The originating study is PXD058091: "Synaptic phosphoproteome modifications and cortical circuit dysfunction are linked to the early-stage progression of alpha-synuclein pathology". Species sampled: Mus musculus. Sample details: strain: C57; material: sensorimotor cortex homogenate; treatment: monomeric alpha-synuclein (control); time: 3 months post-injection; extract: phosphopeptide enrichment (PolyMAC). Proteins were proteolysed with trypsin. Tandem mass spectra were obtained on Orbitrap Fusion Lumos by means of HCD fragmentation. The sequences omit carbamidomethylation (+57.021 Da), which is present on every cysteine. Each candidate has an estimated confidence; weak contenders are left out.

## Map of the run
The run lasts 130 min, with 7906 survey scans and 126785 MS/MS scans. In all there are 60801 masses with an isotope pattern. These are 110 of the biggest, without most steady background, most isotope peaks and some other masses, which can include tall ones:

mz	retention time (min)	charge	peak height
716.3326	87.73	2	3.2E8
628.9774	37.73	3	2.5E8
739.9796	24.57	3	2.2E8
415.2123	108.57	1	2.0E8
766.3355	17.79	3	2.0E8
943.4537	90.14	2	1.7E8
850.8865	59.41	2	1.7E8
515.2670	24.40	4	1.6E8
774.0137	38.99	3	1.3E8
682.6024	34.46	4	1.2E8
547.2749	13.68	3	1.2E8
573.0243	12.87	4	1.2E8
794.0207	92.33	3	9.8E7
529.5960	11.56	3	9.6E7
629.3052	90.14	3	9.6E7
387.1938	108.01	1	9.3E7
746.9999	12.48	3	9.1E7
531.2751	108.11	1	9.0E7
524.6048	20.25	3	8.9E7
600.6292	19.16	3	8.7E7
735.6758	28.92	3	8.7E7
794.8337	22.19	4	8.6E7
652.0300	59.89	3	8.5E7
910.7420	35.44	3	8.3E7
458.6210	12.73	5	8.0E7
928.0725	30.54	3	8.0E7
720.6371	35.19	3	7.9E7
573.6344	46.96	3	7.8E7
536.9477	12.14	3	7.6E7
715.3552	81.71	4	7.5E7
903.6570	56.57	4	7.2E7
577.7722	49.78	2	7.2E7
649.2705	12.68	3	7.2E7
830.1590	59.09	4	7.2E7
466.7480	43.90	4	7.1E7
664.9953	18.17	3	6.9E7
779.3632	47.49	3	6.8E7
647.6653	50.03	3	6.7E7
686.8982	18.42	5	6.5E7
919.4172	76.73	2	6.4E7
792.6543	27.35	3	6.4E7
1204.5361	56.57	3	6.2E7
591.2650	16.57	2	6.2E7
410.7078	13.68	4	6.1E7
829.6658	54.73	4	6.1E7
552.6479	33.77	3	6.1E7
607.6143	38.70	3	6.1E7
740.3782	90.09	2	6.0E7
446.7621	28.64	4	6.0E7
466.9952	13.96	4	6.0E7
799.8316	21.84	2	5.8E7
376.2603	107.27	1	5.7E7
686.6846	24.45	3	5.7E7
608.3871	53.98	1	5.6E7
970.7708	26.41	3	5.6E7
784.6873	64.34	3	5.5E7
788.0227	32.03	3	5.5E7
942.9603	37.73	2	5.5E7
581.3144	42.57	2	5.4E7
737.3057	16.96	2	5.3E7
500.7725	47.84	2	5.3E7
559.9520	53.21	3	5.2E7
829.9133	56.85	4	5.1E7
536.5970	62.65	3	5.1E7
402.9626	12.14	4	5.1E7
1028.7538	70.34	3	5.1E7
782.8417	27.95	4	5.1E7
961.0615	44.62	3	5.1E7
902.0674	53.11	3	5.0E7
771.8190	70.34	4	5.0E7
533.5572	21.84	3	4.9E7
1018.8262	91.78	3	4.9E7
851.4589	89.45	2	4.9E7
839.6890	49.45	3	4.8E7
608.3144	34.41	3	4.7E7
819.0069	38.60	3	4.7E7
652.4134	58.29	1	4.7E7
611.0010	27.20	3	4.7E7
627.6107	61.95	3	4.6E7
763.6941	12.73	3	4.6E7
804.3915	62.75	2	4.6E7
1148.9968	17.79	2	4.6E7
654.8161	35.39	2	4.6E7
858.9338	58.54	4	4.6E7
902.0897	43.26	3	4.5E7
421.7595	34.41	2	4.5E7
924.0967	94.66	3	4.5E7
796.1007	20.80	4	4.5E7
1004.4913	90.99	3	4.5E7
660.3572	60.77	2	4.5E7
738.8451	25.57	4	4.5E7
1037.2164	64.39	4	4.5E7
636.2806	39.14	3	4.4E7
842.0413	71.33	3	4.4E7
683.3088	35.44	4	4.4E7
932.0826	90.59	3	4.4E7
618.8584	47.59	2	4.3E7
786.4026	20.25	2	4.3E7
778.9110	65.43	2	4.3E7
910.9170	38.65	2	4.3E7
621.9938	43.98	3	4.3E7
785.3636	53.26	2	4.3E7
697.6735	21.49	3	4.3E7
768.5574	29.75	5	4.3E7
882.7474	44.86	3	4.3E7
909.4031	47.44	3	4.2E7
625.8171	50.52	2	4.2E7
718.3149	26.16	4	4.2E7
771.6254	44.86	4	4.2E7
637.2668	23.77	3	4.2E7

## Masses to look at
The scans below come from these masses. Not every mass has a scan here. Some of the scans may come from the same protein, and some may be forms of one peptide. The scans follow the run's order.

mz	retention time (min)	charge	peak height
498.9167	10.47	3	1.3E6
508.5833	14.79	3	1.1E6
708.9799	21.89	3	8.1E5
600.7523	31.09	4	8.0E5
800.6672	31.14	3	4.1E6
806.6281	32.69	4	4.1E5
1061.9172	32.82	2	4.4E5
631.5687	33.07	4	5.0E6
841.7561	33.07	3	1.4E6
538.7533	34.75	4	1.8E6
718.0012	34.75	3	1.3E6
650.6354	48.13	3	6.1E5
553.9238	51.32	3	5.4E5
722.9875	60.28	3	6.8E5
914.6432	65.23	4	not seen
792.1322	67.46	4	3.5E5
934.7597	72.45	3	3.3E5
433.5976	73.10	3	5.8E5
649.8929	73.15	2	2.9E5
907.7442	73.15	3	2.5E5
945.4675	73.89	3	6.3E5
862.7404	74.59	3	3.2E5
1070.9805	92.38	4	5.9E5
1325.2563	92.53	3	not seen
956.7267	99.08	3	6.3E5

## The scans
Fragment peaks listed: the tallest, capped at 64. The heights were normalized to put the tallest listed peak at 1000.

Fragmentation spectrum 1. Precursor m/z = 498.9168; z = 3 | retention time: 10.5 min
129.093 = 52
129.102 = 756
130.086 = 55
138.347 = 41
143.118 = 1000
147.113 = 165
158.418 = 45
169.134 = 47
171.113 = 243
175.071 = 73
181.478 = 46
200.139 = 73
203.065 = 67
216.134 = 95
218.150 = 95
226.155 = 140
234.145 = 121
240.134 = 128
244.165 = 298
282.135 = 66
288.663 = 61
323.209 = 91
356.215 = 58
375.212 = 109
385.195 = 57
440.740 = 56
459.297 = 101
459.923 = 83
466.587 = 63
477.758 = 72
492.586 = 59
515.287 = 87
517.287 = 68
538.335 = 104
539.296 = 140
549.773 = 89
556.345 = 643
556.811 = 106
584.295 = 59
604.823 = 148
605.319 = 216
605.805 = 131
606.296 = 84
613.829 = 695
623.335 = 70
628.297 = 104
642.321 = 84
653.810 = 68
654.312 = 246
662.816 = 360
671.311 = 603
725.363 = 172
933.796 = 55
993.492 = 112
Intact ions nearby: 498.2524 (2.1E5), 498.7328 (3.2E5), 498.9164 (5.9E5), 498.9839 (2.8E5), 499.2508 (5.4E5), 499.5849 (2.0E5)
Interpretation: AVNSTRET[Phospho]PPKSK
Match confidence: 75%
Runners-up: AVNS[Phospho]TRETPPKSK (10%); AVNST[Phospho]RETPPKSK (10%)
The fragments leave the site open.
Source protein: Heterochromatin protein 1-binding protein 3 (Hp1bp3, Q3TEA8)
Fragment annotation for the first candidate: 129.102 is y1-18, 130.086 is y1-17, 143.118 is a2, 147.113 is y1, 171.113 is b2, 216.134 is y2-18, 226.155 is PK internal, 234.145 is y2, 323.209 is PPK internal, 459.297 is y4, 538.335 is y5-18, 556.345 is y5, 556.811 is y10-98^2+, 613.829 is y11-98^2+, 653.810 is y11-18^2+, 662.816 is y11^2+

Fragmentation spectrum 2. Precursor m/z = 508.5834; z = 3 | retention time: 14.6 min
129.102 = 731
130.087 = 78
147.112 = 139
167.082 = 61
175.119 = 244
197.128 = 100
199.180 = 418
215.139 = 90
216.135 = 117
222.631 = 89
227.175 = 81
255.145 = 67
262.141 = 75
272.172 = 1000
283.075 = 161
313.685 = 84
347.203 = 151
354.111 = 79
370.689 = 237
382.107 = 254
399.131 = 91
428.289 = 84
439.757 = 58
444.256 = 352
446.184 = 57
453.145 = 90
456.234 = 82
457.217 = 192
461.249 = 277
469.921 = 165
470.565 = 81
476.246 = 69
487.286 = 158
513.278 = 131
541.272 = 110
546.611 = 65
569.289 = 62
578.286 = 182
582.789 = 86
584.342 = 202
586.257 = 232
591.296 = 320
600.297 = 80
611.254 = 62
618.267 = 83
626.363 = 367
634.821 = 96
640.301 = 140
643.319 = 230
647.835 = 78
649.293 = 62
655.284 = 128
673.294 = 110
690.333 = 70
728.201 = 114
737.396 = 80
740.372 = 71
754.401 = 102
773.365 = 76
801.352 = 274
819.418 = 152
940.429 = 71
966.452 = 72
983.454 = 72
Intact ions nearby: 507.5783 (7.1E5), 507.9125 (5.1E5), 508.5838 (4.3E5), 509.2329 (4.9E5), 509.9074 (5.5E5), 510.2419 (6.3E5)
Interpretation: LLSKDDTS[Phospho]PPKDK
Match confidence: 70%
Runners-up: LLSKDDT[Phospho]SPPKDK (10%); LLS[Phospho]KDDTSPPKDK (5%)
The fragments leave the site open.
Source protein: Rho GTPase-activating protein 21 (Arhgap21, Q6DFV3)
Fragment annotation for the first candidate: 129.102 is y1-18, 130.087 is y1-17, 147.112 is y1, 199.180 is a2, 227.175 is b2, 262.141 is y2, 487.286 is y4, 584.342 is y5, 600.297 is y11-98^2+, 649.293 is y11^2+, 754.401 is y7-98

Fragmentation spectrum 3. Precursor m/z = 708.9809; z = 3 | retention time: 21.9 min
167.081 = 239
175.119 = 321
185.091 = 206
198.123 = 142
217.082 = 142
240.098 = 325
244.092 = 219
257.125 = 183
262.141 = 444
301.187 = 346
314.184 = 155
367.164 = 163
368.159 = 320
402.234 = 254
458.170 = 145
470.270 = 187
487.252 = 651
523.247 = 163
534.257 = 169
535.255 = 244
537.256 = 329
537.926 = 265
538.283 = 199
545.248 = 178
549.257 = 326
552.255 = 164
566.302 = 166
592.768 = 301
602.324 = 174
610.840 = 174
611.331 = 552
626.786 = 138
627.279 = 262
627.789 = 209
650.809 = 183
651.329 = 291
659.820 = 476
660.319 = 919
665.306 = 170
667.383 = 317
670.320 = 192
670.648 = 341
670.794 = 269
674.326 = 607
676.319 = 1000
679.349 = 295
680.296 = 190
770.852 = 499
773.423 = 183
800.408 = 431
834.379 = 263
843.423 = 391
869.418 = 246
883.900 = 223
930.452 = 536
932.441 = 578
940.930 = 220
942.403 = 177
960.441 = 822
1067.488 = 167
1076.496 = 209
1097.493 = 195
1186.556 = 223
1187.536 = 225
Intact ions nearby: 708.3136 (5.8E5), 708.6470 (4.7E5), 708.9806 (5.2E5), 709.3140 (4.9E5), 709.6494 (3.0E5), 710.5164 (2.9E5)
Interpretation: SPRPQSFCHSS[Phospho]SISPQDK
Match confidence: 45%
Runners-up: SPRPQSFCHSSSIS[Phospho]PQDK (30%); SPRPQSFCHSSS[Phospho]ISPQDK (20%)
The fragments leave the site open.
Source protein: Arf-GAP with SH3 domain, ANK repeat and PH domain-containing protein 1 (Asap1, Q9QWY8)
Fragment annotation for the first candidate: 167.081 is b2-18, 185.091 is b2, 262.141 is y2, 487.252 is y4, 534.257 is y10-98^2+, 549.257 is b9^2+, 566.302 is b5, 592.768 is b10^2+, 627.279 is b11-98^2+, 670.794 is b12-98^2+, 676.319 is precursor-98^3+, 770.852 is b14-98^2+, 800.408 is b7, 843.423 is y8-98, 930.452 is y9-98, 932.441 is a8, 940.930 is b17-98^2+, 960.441 is b8, 1097.493 is b9

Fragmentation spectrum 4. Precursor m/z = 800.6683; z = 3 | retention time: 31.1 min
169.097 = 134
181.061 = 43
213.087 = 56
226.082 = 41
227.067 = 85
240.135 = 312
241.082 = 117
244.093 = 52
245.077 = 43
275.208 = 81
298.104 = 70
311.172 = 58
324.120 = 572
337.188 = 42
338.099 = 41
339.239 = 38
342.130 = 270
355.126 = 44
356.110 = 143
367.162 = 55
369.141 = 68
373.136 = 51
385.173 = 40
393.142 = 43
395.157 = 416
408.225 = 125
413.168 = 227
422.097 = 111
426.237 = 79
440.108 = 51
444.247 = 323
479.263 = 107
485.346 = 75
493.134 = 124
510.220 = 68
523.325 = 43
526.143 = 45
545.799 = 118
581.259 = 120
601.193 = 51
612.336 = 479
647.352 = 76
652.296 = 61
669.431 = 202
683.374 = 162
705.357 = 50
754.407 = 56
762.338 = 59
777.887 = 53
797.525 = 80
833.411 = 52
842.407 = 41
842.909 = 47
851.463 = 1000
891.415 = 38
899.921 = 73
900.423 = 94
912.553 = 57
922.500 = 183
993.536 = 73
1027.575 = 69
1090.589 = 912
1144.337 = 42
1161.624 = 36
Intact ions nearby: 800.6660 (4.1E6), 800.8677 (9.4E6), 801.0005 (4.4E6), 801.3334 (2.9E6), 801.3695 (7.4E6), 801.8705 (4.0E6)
Interpretation: QDEMDES[Phospho]DDDLDDKPSPIKK
Match confidence: 90%
Runners-up: none
Source protein: Arf-GAP with SH3 domain, ANK repeat and PH domain-containing protein 1 (Asap1, Q9QWY8)
Fragment annotation: 226.082 is b2-18, 227.067 is b2-17, 244.093 is b2, 275.208 is y2, 355.126 is b3-18, 356.110 is b3-17, 373.136 is b3, 485.346 is y4, 601.193 is b5-18, 669.431 is y6, 777.887 is y14-98^2+, 797.525 is y7, 842.407 is y15-98^2+, 842.909 is y15-98^2+ iso1, 899.921 is y16-98^2+, 900.423 is y16-98^2+ iso1, 912.553 is y8, 1027.575 is y9

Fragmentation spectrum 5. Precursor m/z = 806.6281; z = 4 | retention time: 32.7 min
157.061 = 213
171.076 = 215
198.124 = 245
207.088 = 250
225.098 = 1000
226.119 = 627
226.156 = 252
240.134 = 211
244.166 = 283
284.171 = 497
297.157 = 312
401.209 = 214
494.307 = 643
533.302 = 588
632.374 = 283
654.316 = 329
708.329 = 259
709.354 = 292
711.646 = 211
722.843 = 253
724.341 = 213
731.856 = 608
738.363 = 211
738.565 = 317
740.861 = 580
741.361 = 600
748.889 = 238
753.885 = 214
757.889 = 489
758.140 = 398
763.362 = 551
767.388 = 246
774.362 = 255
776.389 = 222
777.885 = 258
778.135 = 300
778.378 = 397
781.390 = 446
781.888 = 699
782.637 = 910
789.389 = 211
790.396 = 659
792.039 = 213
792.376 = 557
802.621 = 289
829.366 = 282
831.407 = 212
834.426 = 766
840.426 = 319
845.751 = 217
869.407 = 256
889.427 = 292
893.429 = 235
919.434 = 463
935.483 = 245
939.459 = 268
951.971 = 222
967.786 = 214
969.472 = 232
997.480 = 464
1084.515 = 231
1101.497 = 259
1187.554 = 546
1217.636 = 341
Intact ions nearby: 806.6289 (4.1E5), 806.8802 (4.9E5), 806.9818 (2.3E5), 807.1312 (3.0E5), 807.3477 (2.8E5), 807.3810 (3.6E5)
Interpretation: HSSPVGRPSVGSASSSVVASTSGS[Phospho]KEGS[Phospho]PLHK
Match confidence: 30%
Runners-up: HSS[Phospho]PVGRPSVGSASSSVVASTSGSKEGS[Phospho]PLHK (15%); HSSPVGRPSVGSASSSVVAS[Phospho]TSGSKEGS[Phospho]PLHK (10%); HSSPVGRPSVGSASSSVVASTS[Phospho]GSKEGS[Phospho]PLHK (10%)
The fragments leave the site open.
Source protein: CAP-Gly domain-containing linker protein 2 (Clip2, Q9Z0H8), if the peptide is right
Fragment annotation for the first candidate: 207.088 is b2-18, 225.098 is b2, 284.171 is y2, 494.307 is y4, 731.856 is b16-18^2+, 740.861 is b16^2+, 741.361 is b16^2+ iso1, 781.390 is b17-18^2+, 781.888 is b17-17^2+, 790.396 is b17^2+, 829.366 is y7-18, 831.407 is b18-17^2+, 1101.497 is y10-98

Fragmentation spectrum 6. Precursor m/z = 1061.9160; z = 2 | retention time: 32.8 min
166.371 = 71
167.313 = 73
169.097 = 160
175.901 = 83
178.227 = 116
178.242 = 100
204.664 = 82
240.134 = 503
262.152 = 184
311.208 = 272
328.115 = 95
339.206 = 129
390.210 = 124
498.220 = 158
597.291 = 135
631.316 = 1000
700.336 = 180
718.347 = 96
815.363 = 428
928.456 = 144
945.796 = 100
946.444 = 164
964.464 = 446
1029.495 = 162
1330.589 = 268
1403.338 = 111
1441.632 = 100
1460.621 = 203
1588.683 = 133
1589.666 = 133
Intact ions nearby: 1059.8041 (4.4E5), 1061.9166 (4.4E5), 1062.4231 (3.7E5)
Interpretation: VAS[Phospho]VEEGDETLDS[Phospho]PGSQSR
Match confidence: 99%
Runners-up: none
Source protein: 1-phosphatidylinositol 4,5-bisphosphate phosphodiesterase eta-2 (Plch2, A2AP18)
Fragment annotation: 240.134 is b3-98, 262.152 is y2, 339.206 is b4-98, 390.210 is y3, 597.291 is b6-98, 631.316 is y6, 700.336 is y7-98, 815.363 is y8-98, 928.456 is y9-98, 1029.495 is y10-98, 1330.589 is y13-98, 1588.683 is y15-98

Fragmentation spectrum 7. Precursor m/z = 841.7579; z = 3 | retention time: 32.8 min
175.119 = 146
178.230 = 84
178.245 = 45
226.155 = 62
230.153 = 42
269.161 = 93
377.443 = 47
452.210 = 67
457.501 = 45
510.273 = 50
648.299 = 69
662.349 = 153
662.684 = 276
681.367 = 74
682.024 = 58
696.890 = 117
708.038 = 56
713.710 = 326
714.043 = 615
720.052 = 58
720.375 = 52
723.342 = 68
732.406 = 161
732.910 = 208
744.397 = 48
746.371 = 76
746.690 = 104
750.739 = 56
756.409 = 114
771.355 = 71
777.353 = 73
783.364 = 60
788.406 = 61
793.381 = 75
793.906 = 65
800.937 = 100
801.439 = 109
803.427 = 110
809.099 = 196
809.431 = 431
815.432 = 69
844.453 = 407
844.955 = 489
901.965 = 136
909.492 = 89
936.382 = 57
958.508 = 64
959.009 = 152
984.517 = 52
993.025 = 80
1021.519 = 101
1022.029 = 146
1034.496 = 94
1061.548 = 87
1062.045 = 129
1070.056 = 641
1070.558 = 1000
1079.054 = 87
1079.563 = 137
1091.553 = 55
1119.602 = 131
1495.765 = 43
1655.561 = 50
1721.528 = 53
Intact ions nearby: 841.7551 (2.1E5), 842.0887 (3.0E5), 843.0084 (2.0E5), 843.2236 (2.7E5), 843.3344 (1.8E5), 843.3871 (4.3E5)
Interpretation: GTKPGS[Phospho]LDSHAAGQPLPRPSVSQR
Match confidence: 90%
Runners-up: none
Source protein: 1-phosphatidylinositol 4,5-bisphosphate phosphodiesterase eta-2 (Plch2, A2AP18)
Fragment annotation: 175.119 is y1, 269.161 is b3-18, 696.890 is y13^2+, 732.406 is y14^2+, 732.910 is y14^2+ iso1, 746.371 is y21^3+, 800.937 is y15^2+, 801.439 is y15^2+ iso1, 809.099 is precursor-98^3+, 809.431 is precursor-98^3+ iso1, 844.453 is y16^2+, 844.955 is y16^2+ iso1, 901.965 is y17^2+, 909.492 is y8-17, 958.508 is y18^2+, 993.025 is y19-98^2+, 1062.045 is b22-98^2+, 1070.056 is y21-98^2+, 1070.558 is y21-98^2+ iso1

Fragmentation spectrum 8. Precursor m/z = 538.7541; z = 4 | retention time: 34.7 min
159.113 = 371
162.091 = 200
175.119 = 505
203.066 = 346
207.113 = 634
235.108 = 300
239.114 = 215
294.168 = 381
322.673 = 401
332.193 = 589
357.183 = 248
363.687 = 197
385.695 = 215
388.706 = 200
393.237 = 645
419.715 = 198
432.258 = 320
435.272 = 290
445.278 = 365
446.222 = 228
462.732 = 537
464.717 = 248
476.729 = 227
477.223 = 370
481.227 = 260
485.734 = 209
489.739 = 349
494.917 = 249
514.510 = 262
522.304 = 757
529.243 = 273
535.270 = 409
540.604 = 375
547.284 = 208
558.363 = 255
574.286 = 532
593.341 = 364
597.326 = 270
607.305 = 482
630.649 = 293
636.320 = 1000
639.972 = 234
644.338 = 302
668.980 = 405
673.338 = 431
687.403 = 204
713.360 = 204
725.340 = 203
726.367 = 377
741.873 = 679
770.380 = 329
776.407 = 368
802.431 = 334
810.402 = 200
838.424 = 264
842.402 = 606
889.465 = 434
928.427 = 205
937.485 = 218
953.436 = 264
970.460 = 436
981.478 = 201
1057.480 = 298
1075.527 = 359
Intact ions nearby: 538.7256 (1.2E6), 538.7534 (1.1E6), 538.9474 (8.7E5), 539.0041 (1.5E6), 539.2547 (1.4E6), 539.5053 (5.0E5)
Interpretation: FSVTHHYLVQES[Phospho]PDKER
Match confidence: 99%
Runners-up: none
Source protein: Rab3 GTPase-activating protein catalytic subunit (Rab3gap1, Q80UJ7)
Fragment annotation: 175.119 is y1, 207.113 is a2, 235.108 is b2, 322.673 is y5^2+, 357.183 is y6-98^2+, 432.258 is y3, 485.734 is y8-98^2+, 535.270 is y9-98^2+, 547.284 is y4, 639.972 is y15^3+, 644.338 is y5, 668.980 is y16^3+, 673.338 is y11-98^2+, 713.360 is y6-98, 741.873 is y12-98^2+, 810.402 is y13-98^2+, 842.402 is y7-98, 970.460 is y8-98
Probable co-eluting peptide: RHVFGESDELIGQK (3+, m/z 538.95): 294.168 is b2, 332.193 is y3, 393.237 is b3, 445.278 is y4, 558.363 is y5, 597.326 is b5, 687.403 is y6, 726.367 is b6, 802.431 is y7, 889.465 is y8, 928.427 is b8, 1057.480 is b9, 1075.527 is y10

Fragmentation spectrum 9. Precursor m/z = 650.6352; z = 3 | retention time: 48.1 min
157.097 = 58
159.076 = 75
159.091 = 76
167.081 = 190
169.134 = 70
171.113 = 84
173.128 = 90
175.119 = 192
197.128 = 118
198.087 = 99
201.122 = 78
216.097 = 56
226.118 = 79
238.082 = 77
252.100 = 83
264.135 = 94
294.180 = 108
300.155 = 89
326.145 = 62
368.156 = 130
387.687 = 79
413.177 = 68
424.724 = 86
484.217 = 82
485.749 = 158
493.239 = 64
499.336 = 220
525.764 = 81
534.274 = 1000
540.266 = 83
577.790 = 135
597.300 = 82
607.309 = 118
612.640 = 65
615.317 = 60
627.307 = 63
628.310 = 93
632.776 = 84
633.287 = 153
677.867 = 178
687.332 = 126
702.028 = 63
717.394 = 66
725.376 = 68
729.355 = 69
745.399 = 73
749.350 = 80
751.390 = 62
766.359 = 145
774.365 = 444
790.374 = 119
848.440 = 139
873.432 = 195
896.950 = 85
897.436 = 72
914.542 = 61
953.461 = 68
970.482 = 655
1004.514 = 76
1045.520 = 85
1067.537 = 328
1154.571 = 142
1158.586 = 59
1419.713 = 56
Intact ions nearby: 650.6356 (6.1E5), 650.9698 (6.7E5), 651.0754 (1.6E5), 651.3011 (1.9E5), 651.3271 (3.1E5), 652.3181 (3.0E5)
Interpretation: SAS[Phospho]QGALTSPPVSFNNHR
Match confidence: 80%
Runners-up: S[Phospho]ASQGALTSPPVSFNNHR (15%)
The fragments leave the site open.
Source protein: Rho GTPase-activating protein 21 (Arhgap21, Q6DFV3)
Fragment annotation for the first candidate: 159.076 is b2, 169.134 is PV-28 internal, 175.119 is y1, 197.128 is PV internal, 294.180 is PPV internal, 387.687 is y6^2+, 413.177 is b5-98, 484.217 is b6-98, 485.749 is y8^2+, 525.764 is y9-17^2+, 534.274 is y9^2+, 540.266 is y4, 577.790 is y10^2+, 597.300 is b7-98, 628.310 is y11^2+, 687.332 is y5, 774.365 is y6, 873.432 is y7, 953.461 is y8-17, 970.482 is y8, 1067.537 is y9, 1154.571 is y10

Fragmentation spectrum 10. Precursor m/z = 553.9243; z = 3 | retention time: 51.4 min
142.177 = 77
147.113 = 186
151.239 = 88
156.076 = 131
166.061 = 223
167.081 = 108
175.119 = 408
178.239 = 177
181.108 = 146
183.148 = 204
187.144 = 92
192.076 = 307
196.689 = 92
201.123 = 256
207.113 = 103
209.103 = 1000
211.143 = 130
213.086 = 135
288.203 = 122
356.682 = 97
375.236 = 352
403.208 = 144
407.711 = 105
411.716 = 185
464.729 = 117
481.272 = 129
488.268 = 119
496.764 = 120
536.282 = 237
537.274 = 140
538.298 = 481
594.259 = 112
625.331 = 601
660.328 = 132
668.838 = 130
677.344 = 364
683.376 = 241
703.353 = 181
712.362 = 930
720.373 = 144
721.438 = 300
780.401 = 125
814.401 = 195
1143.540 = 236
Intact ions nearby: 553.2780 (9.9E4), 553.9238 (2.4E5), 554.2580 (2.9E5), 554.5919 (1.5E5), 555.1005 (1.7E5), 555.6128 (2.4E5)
Interpretation: AHPLSQS[Phospho]FSSYSIR
Match confidence: 75%
Runners-up: AHPLS[Phospho]QSFSSYSIR (20%)
The fragments leave the site open.
Source protein: Tumor protein D52-like 2 (Tpd52l2, A2AUD5)
Fragment annotation for the first candidate: 175.119 is y1, 181.108 is a2, 183.148 is PL-28 internal, 201.123 is LS internal, 209.103 is b2, 211.143 is PL internal, 288.203 is y2, 356.682 is y6^2+, 375.236 is y3, 464.729 is y8-98^2+, 538.298 is y4, 625.331 is y5, 677.344 is y12-98^2+, 703.353 is b7-98, 712.362 is y6, 1143.540 is y10-98

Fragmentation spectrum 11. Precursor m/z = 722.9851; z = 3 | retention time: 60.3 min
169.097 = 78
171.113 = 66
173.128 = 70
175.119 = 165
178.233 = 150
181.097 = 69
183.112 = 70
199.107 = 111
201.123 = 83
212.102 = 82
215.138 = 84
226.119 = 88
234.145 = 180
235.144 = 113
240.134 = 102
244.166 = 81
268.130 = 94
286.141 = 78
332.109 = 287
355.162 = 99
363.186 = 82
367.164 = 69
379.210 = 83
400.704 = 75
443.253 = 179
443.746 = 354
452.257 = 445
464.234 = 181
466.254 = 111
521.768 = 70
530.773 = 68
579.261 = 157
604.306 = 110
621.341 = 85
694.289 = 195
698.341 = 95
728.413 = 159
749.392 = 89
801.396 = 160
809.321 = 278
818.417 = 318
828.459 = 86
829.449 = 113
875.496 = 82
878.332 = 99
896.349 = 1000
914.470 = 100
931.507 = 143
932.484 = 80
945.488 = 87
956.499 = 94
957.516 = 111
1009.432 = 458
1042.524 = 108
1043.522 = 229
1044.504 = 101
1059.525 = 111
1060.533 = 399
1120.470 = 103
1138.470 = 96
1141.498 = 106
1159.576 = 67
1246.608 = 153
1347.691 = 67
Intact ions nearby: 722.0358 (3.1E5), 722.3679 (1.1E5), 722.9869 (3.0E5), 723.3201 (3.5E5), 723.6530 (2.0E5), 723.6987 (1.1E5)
Interpretation: QLHIEGAS[Phospho]LELSDDDTESK
Match confidence: 99%
Runners-up: none
Source protein: Myosin-10 (Myh10, Q61879)
Fragment annotation: 173.128 is LS-28 internal, 183.112 is LS-18 internal, 201.123 is LS internal, 234.145 is y2, 332.109 is DDT internal, 363.186 is y3, 379.210 is b3, 443.253 is LELS internal, 464.234 is y4, 466.254 is b9-98^2+, 530.773 is b10-98^2+, 579.261 is y5, 604.306 is b5-17, 621.341 is b5, 694.289 is y6, 749.392 is b7, 809.321 is y7, 818.417 is b8-98, 878.332 is y8-18, 896.349 is y8, 931.507 is b9-98, 1009.432 is y9, 1060.533 is b10-98, 1120.470 is y10-18, 1138.470 is y10, 1141.498 is b10-17

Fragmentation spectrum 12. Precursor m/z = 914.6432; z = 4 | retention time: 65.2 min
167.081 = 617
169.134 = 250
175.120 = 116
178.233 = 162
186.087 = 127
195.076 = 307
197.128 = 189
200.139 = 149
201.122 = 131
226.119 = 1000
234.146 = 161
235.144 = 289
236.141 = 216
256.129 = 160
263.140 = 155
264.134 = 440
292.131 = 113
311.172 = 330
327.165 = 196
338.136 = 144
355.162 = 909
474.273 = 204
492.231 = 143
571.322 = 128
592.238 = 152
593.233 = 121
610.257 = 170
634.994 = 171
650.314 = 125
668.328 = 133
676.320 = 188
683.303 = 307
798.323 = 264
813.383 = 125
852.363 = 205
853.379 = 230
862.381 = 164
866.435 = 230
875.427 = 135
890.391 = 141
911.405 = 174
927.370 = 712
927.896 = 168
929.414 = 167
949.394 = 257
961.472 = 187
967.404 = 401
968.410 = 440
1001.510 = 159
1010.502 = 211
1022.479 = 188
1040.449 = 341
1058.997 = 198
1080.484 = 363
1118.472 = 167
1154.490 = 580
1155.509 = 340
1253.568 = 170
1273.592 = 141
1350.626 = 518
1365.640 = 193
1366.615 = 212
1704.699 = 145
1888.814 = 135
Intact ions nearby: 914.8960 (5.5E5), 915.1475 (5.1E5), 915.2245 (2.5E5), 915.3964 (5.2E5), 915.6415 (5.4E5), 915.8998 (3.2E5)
Interpretation: not identified

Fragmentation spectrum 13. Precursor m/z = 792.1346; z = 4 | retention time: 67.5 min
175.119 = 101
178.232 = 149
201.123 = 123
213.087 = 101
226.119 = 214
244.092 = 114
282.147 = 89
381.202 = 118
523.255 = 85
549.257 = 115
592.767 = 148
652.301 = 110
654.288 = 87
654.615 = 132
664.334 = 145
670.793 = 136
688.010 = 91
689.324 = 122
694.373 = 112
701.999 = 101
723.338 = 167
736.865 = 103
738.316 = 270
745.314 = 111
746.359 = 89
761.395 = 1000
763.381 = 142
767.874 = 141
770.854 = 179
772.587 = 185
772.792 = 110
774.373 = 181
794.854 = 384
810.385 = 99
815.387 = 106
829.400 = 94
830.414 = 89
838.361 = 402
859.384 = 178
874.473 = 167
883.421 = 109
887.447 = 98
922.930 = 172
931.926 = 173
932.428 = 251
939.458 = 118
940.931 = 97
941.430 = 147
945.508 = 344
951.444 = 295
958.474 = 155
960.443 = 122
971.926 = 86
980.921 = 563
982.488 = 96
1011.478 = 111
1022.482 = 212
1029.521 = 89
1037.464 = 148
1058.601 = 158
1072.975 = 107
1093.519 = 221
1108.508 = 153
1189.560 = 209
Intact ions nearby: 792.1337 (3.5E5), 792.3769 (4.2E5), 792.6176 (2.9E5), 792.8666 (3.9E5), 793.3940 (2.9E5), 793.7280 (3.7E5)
Interpretation: SPRPQSFCHSSSIS[Phospho]PQDKLALPGFSTPR picked at isotope +1
Match confidence: 35%
Runners-up: SPRPQSFCHSSS[Phospho]ISPQDKLALPGFSTPR picked at isotope +1 (35%); SPRPQSFCHSS[Phospho]SISPQDKLALPGFSTPR picked at isotope +1 (15%)
The fragments leave the site open.
Source protein: Arf-GAP with SH3 domain, ANK repeat and PH domain-containing protein 1 (Asap1, Q9QWY8)
Fragment annotation for the first candidate: 175.119 is y1, 381.202 is y7^2+, 549.257 is b9^2+, 592.767 is b10^2+, 664.334 is y6, 670.793 is b12-18^2+, 761.395 is y7, 770.854 is b14-98^2+, 874.473 is y8, 883.421 is b16-98^2+, 940.931 is b17-98^2+, 941.430 is b17-98^2+ iso1, 945.508 is y9, 960.443 is b8, 980.921 is b17-18^2+, 982.488 is y18-17^2+, 1058.601 is y10

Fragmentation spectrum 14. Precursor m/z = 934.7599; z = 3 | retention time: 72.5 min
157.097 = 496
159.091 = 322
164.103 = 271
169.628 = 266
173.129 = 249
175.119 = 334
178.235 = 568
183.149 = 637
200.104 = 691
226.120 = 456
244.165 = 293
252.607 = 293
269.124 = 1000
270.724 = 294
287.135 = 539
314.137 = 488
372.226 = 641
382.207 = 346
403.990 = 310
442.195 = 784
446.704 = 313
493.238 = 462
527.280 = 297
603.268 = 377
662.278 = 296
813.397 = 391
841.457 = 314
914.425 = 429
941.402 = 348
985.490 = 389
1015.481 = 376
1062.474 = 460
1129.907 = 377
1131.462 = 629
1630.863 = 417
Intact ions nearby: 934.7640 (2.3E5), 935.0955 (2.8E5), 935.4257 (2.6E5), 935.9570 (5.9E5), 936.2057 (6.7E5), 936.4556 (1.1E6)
Interpretation: unidentified

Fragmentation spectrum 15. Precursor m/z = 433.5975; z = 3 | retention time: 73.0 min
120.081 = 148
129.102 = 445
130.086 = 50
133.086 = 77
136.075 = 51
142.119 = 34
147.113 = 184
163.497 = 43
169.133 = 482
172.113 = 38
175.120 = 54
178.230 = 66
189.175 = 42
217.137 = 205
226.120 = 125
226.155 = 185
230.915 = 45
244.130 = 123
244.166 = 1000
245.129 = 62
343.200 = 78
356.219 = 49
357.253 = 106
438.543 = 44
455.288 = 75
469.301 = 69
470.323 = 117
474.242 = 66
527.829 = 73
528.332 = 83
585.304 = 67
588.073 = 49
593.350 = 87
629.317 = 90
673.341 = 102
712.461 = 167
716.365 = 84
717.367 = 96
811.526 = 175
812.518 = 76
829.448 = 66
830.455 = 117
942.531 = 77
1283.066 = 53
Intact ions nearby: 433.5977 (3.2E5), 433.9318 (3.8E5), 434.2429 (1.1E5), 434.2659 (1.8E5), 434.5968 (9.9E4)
Interpretation: LMDKVELLLPK
Match confidence: 99%
Runners-up: none
Source protein: Mitochondrial pyruvate carrier 2 (Mpc2, Q9D023)
Fragment annotation: 129.102 is y1-18, 130.086 is y1-17, 147.113 is y1, 217.137 is a2, 226.155 is y2-18, 244.130 is DK internal, 244.166 is y2, 245.129 is b2, 343.200 is DKV internal, 356.219 is ELL internal, 357.253 is y3, 455.288 is VELL internal, 469.301 is ELLL internal, 474.242 is MDKV internal, 527.829 is y9^2+, 528.332 is y9^2+ iso1, 593.350 is y10^2+, 712.461 is y6, 716.365 is b6, 811.526 is y7, 829.448 is b7, 942.531 is b8

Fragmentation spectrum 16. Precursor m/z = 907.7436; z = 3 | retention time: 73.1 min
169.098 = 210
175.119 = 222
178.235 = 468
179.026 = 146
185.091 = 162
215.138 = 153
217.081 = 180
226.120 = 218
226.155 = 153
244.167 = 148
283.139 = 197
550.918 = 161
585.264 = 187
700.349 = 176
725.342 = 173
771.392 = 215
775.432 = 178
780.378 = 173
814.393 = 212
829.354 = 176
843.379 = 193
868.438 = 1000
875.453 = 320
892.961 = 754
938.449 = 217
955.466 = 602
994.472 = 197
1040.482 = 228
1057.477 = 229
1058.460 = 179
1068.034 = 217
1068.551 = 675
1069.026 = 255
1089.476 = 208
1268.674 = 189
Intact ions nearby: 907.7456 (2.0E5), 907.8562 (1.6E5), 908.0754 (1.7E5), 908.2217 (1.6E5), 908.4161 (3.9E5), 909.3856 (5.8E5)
Interpretation: SPCGSPGQS[Phospho]PPTGYSILSPAHFSGPR
Match confidence: 70%
Runners-up: SPCGSPGQSPPT[Phospho]GYSILSPAHFSGPR (10%); SPCGS[Phospho]PGQSPPTGYSILSPAHFSGPR (5%)
The fragments leave the site open.
Source protein: Hdc homolog, cell cycle regulator (Heca, Q3V1N5)
Fragment annotation for the first candidate: 175.119 is y1, 185.091 is b2, 283.139 is PGQ internal, 700.349 is y6, 771.392 is y7, 868.438 is y8, 938.449 is y9-17, 955.466 is y9, 1068.034 is y21-98^2+, 1068.551 is y10, 1268.674 is y12

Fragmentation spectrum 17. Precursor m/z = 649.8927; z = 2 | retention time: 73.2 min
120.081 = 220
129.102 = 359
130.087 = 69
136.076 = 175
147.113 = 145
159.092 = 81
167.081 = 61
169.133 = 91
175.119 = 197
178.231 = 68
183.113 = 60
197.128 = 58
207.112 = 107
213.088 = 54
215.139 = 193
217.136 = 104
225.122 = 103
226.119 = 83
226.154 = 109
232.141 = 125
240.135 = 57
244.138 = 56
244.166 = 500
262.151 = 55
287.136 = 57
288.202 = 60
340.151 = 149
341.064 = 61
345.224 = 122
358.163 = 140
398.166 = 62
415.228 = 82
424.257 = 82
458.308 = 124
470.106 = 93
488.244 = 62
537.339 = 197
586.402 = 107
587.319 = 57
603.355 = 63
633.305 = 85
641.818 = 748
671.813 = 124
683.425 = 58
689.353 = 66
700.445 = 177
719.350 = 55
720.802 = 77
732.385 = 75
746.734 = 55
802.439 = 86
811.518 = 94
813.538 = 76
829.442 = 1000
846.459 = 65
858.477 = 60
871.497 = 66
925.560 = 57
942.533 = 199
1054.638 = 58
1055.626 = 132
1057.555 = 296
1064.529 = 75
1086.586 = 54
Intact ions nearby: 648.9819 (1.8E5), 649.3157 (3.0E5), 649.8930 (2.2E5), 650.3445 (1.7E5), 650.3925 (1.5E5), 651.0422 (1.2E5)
The same neutral mass as scan 15, in a different charge state and at about the same time. Recurring here: that scan's b7, b8, y1, y2 and y7.
Interpretation: LMDKVELLLPK
Match confidence: 99%
Runners-up: none
Source protein: Mitochondrial pyruvate carrier 2 (Mpc2, Q9D023)
Fragment annotation: 129.102 is y1-18, 130.087 is y1-17, 147.113 is y1, 217.136 is a2, 226.154 is y2-18, 244.166 is y2, 415.228 is b7^2+, 488.244 is b4, 587.319 is b5, 811.518 is y7, 829.442 is b7, 942.533 is b8, 1054.638 is y9, 1055.626 is b9

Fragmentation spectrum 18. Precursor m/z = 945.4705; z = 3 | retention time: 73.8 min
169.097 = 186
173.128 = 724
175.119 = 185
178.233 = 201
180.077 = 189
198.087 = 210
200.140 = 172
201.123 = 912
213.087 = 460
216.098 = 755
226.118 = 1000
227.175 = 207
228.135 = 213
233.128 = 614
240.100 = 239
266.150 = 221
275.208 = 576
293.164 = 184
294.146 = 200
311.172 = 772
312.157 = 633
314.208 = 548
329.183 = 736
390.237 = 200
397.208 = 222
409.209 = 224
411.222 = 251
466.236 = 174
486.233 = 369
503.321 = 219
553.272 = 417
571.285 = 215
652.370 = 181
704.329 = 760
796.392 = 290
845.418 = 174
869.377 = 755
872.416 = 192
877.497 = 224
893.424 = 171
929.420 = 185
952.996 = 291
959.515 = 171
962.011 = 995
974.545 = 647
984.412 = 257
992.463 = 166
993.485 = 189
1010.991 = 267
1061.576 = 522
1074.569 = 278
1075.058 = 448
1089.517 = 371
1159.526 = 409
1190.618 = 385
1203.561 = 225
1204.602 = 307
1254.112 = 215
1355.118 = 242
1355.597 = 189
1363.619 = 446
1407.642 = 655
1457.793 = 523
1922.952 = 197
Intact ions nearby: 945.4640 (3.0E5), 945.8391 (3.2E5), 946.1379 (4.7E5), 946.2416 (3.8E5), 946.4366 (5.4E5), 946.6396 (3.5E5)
Interpretation: QSLPYPQPGLES[Phospho]PGIESPTSSVLDKK
Match confidence: 99%
Runners-up: none
Source protein: Volume-regulated anion channel subunit LRRC8B (Lrrc8b, Q5DU41)
Fragment annotation: 198.087 is b2-18, 216.098 is b2, 275.208 is y2, 311.172 is b3-18, 312.157 is b3-17, 329.183 is b3, 390.237 is y3, 397.208 is PGLE internal, 409.209 is b4-17, 486.233 is PYPQ internal, 503.321 is y4, 571.285 is b5-18, 652.370 is y12^2+, 796.392 is b7-18, 877.497 is y8, 962.011 is y19-98^2+, 974.545 is y9, 1010.991 is y19^2+, 1061.576 is y10, 1074.569 is y21-98^2+, 1190.618 is y11, 1204.602 is y23-98^2+, 1457.793 is y14

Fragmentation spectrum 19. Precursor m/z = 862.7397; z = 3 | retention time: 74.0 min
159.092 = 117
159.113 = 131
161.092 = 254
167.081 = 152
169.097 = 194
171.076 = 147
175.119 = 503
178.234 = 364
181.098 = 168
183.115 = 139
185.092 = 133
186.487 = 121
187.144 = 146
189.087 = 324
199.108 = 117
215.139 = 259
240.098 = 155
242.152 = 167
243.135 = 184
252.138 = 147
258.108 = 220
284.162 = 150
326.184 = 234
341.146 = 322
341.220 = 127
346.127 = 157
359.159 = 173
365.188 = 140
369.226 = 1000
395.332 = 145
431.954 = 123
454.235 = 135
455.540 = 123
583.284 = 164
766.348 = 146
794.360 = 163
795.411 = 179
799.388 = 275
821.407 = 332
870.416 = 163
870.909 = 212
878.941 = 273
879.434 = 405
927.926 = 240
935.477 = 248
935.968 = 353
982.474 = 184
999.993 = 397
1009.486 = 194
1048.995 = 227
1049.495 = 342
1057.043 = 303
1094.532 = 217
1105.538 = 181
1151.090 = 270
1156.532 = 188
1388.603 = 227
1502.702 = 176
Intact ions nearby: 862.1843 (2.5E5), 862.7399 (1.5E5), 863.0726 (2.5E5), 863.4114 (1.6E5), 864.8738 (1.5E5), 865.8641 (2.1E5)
Interpretation: TSSTLEIDTEDLISTSSRNS[Phospho]PPR
Match confidence: 45%
Runners-up: TSSTLEIDTEDLIS[Phospho]TSSRNSPPR (10%); TSSTLEIDTEDLISTSS[Phospho]RNSPPR (10%); TSSTLEIDTEDLISTS[Phospho]SRNSPPR (10%)
The fragments leave the site open.
Source protein: E3 ubiquitin-protein ligase HECW2 (Hecw2, Q6I6G8), if the peptide is right
Fragment annotation for the first candidate: 161.092 is a2, 171.076 is b2-18, 175.119 is y1, 189.087 is b2, 258.108 is b3-18, 346.127 is DTE internal, 359.159 is b4-18, 369.226 is y3, 795.411 is y7-98, 821.407 is y15-98^2+, 870.416 is y15^2+, 878.941 is y16-98^2+, 927.926 is y16^2+, 935.477 is y17-98^2+, 999.993 is y18-98^2+, 1048.995 is y18^2+, 1049.495 is y18^2+ iso1, 1105.538 is y19^2+

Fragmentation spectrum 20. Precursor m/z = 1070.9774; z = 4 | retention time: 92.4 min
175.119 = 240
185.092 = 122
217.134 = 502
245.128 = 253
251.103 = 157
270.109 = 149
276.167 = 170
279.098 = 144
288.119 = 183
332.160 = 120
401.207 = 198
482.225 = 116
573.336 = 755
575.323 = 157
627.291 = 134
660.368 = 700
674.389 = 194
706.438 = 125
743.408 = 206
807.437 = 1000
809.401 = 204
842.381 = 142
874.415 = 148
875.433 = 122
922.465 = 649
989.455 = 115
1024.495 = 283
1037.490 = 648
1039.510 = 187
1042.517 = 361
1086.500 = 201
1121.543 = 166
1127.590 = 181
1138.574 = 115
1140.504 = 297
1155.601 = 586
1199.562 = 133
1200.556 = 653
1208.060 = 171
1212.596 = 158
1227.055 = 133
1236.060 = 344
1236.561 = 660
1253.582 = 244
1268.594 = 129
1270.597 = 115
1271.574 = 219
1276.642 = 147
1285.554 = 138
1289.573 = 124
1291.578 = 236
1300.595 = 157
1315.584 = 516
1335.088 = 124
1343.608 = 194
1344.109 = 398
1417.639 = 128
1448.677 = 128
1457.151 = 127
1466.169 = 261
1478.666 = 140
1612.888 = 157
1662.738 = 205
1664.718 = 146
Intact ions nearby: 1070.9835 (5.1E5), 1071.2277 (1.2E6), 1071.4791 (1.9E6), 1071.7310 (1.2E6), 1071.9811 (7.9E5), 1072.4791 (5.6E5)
Interpretation: VKEFGIS[Phospho]PSDIPFSQGGGSRPDLS[Phospho]PSYDYDDFSPSITR
Match confidence: 65%
Runners-up: VKEFGIS[Phospho]PSDIPFSQGGGS[Phospho]RPDLSPSYDYDDFSPSITR (15%)
The fragments leave the site open.
Source protein: Isoform 1 of Kinesin-like protein KIF2A (Kif2a, P28740-1)
Fragment annotation for the first candidate: 175.119 is y1, 185.092 is PS internal, 217.134 is PF-28 internal, 245.128 is PF internal, 251.103 is SY internal, 276.167 is y2, 279.098 is YD internal, 332.160 is PFS internal, 573.336 is y5, 627.291 is b11^2+, 660.368 is y6, 674.389 is b6, 743.408 is b7-98, 807.437 is y7, 922.465 is y8, 1037.490 is y9, 1042.517 is b10-98, 1140.504 is b10, 1155.601 is b11-98, 1200.556 is y10, 1236.060 is y23-98^2+, 1236.561 is b11-17, 1253.582 is b11, 1315.584 is y11, 1343.608 is y25-98^2+, 1344.109 is y25-98^2+ iso1, 1662.738 is y14

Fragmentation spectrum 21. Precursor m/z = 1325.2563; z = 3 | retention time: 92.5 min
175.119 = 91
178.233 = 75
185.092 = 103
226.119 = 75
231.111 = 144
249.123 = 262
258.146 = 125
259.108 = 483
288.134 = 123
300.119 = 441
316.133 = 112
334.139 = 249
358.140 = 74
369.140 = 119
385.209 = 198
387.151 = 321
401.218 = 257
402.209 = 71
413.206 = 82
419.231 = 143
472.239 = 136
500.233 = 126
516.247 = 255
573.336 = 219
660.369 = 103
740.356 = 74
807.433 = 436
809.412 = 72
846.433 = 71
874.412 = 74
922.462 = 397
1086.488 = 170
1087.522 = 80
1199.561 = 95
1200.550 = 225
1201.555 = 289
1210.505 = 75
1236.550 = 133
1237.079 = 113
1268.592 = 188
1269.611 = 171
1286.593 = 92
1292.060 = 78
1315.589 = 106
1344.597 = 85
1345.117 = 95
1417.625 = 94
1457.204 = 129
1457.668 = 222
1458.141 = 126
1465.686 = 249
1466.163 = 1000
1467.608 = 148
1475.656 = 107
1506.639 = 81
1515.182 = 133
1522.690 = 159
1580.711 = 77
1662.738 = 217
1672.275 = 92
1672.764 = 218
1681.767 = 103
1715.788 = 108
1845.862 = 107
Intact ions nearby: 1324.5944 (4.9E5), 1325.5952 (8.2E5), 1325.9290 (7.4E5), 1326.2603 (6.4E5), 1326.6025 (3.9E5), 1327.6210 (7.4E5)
Interpretation: EFGISPSDIPFSQGGGSRPDLS[Phospho]PSYDYDDFSPSITR
Match confidence: 50%
Runners-up: EFGIS[Phospho]PSDIPFSQGGGSRPDLSPSYDYDDFSPSITR (15%); EFGISPSDIPFS[Phospho]QGGGSRPDLSPSYDYDDFSPSITR (10%); EFGISPSDIPFSQGGGS[Phospho]RPDLSPSYDYDDFSPSITR (10%)
The fragments leave the site open.
Source protein: Isoform 1 of Kinesin-like protein KIF2A (Kif2a, P28740-1)
Fragment annotation for the first candidate: 175.119 is y1, 249.123 is a2, 258.146 is GIS internal, 259.108 is b2-18, 300.119 is PSD internal, 316.133 is b3-18, 334.139 is b3, 385.209 is ISPS internal, 387.151 is SPSD internal, 516.247 is b5-18, 573.336 is y5, 660.369 is y6, 807.433 is y7, 922.462 is y8, 1199.561 is b24-98^2+, 1200.550 is y10, 1201.555 is y10 iso1, 1315.589 is y11, 1662.738 is y14

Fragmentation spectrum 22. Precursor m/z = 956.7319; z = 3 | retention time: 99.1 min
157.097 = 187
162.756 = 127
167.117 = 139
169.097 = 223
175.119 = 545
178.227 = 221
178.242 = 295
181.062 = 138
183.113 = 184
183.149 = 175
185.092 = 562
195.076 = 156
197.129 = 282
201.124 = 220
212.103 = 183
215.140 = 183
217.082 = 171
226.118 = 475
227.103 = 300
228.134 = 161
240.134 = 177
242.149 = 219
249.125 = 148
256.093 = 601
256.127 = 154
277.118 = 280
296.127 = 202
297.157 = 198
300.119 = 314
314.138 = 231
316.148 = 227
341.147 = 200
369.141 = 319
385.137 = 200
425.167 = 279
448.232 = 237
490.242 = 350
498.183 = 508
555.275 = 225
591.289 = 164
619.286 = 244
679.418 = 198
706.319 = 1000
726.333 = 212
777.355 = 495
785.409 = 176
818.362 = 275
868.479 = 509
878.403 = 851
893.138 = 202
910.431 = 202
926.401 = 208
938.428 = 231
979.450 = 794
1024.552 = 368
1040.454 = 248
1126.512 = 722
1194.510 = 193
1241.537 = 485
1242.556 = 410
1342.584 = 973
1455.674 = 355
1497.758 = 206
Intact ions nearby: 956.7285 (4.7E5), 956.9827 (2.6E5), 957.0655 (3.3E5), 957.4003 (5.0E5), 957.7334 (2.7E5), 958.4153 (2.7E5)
Interpretation: [Acetyl]-AADS[Phospho]EPESEVFEITDFTTASEWER
Match confidence: 90%
Runners-up: [Acetyl]-AADSEPES[Phospho]EVFEITDFTTASEWER (10%)
The fragments leave the site open.
Source protein: Rab3 GTPase-activating protein catalytic subunit (Rab3gap1, Q80UJ7)
Fragment annotation for the first candidate: 157.097 is a2, 175.119 is y1, 185.092 is b2, 197.129 is IT-18 internal, 215.140 is IT internal, 217.082 is ES internal, 227.103 is EP internal, 249.125 is FT internal, 277.118 is FE internal, 300.119 is b3, 316.148 is SEV internal, 369.141 is b4-98, 490.242 is y3, 498.183 is b5-98, 619.286 is y4, 706.319 is y5, 777.355 is y6, 878.403 is y7, 979.450 is y8, 1126.512 is y9, 1241.537 is y10, 1342.584 is y11, 1455.674 is y12

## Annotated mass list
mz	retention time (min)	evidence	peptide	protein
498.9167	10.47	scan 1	AVNSTRET[Phospho]PPKSK (site uncertain)	Hp1bp3
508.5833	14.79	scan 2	LLSKDDTS[Phospho]PPKDK (site uncertain)	Arhgap21
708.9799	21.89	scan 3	SPRPQSFCHSS[Phospho]SISPQDK (site uncertain)	Asap1
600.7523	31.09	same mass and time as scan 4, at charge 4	QDEMDES[Phospho]DDDLDDKPSPIKK	Asap1
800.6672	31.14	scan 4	QDEMDES[Phospho]DDDLDDKPSPIKK	Asap1
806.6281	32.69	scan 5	HSSPVGRPSVGSASSSVVASTSGS[Phospho]KEGS[Phospho]PLHK (only a guess)	Clip2, if the peptide is right
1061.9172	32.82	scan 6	VAS[Phospho]VEEGDETLDS[Phospho]PGSQSR	Plch2
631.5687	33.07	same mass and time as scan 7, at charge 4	GTKPGS[Phospho]LDSHAAGQPLPRPSVSQR	Plch2
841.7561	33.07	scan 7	GTKPGS[Phospho]LDSHAAGQPLPRPSVSQR	Plch2
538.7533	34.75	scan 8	FSVTHHYLVQES[Phospho]PDKER	Rab3gap1
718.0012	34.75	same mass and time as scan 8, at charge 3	FSVTHHYLVQES[Phospho]PDKER	Rab3gap1
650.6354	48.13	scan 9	SAS[Phospho]QGALTSPPVSFNNHR (site uncertain)	Arhgap21
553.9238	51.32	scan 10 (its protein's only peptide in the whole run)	AHPLSQS[Phospho]FSSYSIR (site uncertain)	Tpd52l2 (rests on one peptide)
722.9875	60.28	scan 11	QLHIEGAS[Phospho]LELSDDDTESK	Myh10
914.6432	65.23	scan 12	unknown	-
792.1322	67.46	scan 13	SPRPQSFCHSSSIS[Phospho]PQDKLALPGFSTPR picked at isotope +1 (site uncertain)	Asap1
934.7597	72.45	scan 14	unknown	-
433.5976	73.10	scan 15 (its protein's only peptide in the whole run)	LMDKVELLLPK	Mpc2 (rests on one peptide)
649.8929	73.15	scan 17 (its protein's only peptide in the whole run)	LMDKVELLLPK	Mpc2 (rests on one peptide)
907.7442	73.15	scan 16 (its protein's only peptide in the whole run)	SPCGSPGQS[Phospho]PPTGYSILSPAHFSGPR (site uncertain)	Heca (rests on one peptide)
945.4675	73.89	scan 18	QSLPYPQPGLES[Phospho]PGIESPTSSVLDKK	Lrrc8b
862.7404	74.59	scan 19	TSSTLEIDTEDLISTSSRNS[Phospho]PPR (only a guess)	Hecw2, if the peptide is right
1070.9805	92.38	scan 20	VKEFGIS[Phospho]PSDIPFSQGGGSRPDLS[Phospho]PSYDYDDFSPSITR (site uncertain)	Kif2a
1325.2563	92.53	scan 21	EFGISPSDIPFSQGGGSRPDLS[Phospho]PSYDYDDFSPSITR (site uncertain)	Kif2a
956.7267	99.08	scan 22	[Acetyl]-AADS[Phospho]EPESEVFEITDFTTASEWER (site uncertain)	Rab3gap1

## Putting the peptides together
- Scans 2 and 9: 2 peptides of Rho GTPase-activating protein 21 (Arhgap21, Q6DFV3). These scans cover residues 470-487 and 1102-1114 of its 1945 residues.
- Scans 3, 4 and 13: 3 peptides of Arf-GAP with SH3 domain, ANK repeat and PH domain-containing protein 1 (Asap1, Q9QWY8). These scans cover residues 726-745 and 748-775 of its 1147 residues.
- Scans 6 and 7: 2 peptides of 1-phosphatidylinositol 4,5-bisphosphate phosphodiesterase eta-2 (Plch2, A2AP18). These scans cover residues 674-692 and 982-1005 of its 1501 residues.
- Scans 8 and 22: 2 peptides of Rab3 GTPase-activating protein catalytic subunit (Rab3gap1, Q80UJ7). These scans cover residues 2-25 and 72-88 of its 981 residues.
- Scans 20 and 21: 2 peptides of Isoform 1 of Kinesin-like protein KIF2A (Kif2a, P28740-1). These scans cover residues 522-559 of its 716 residues.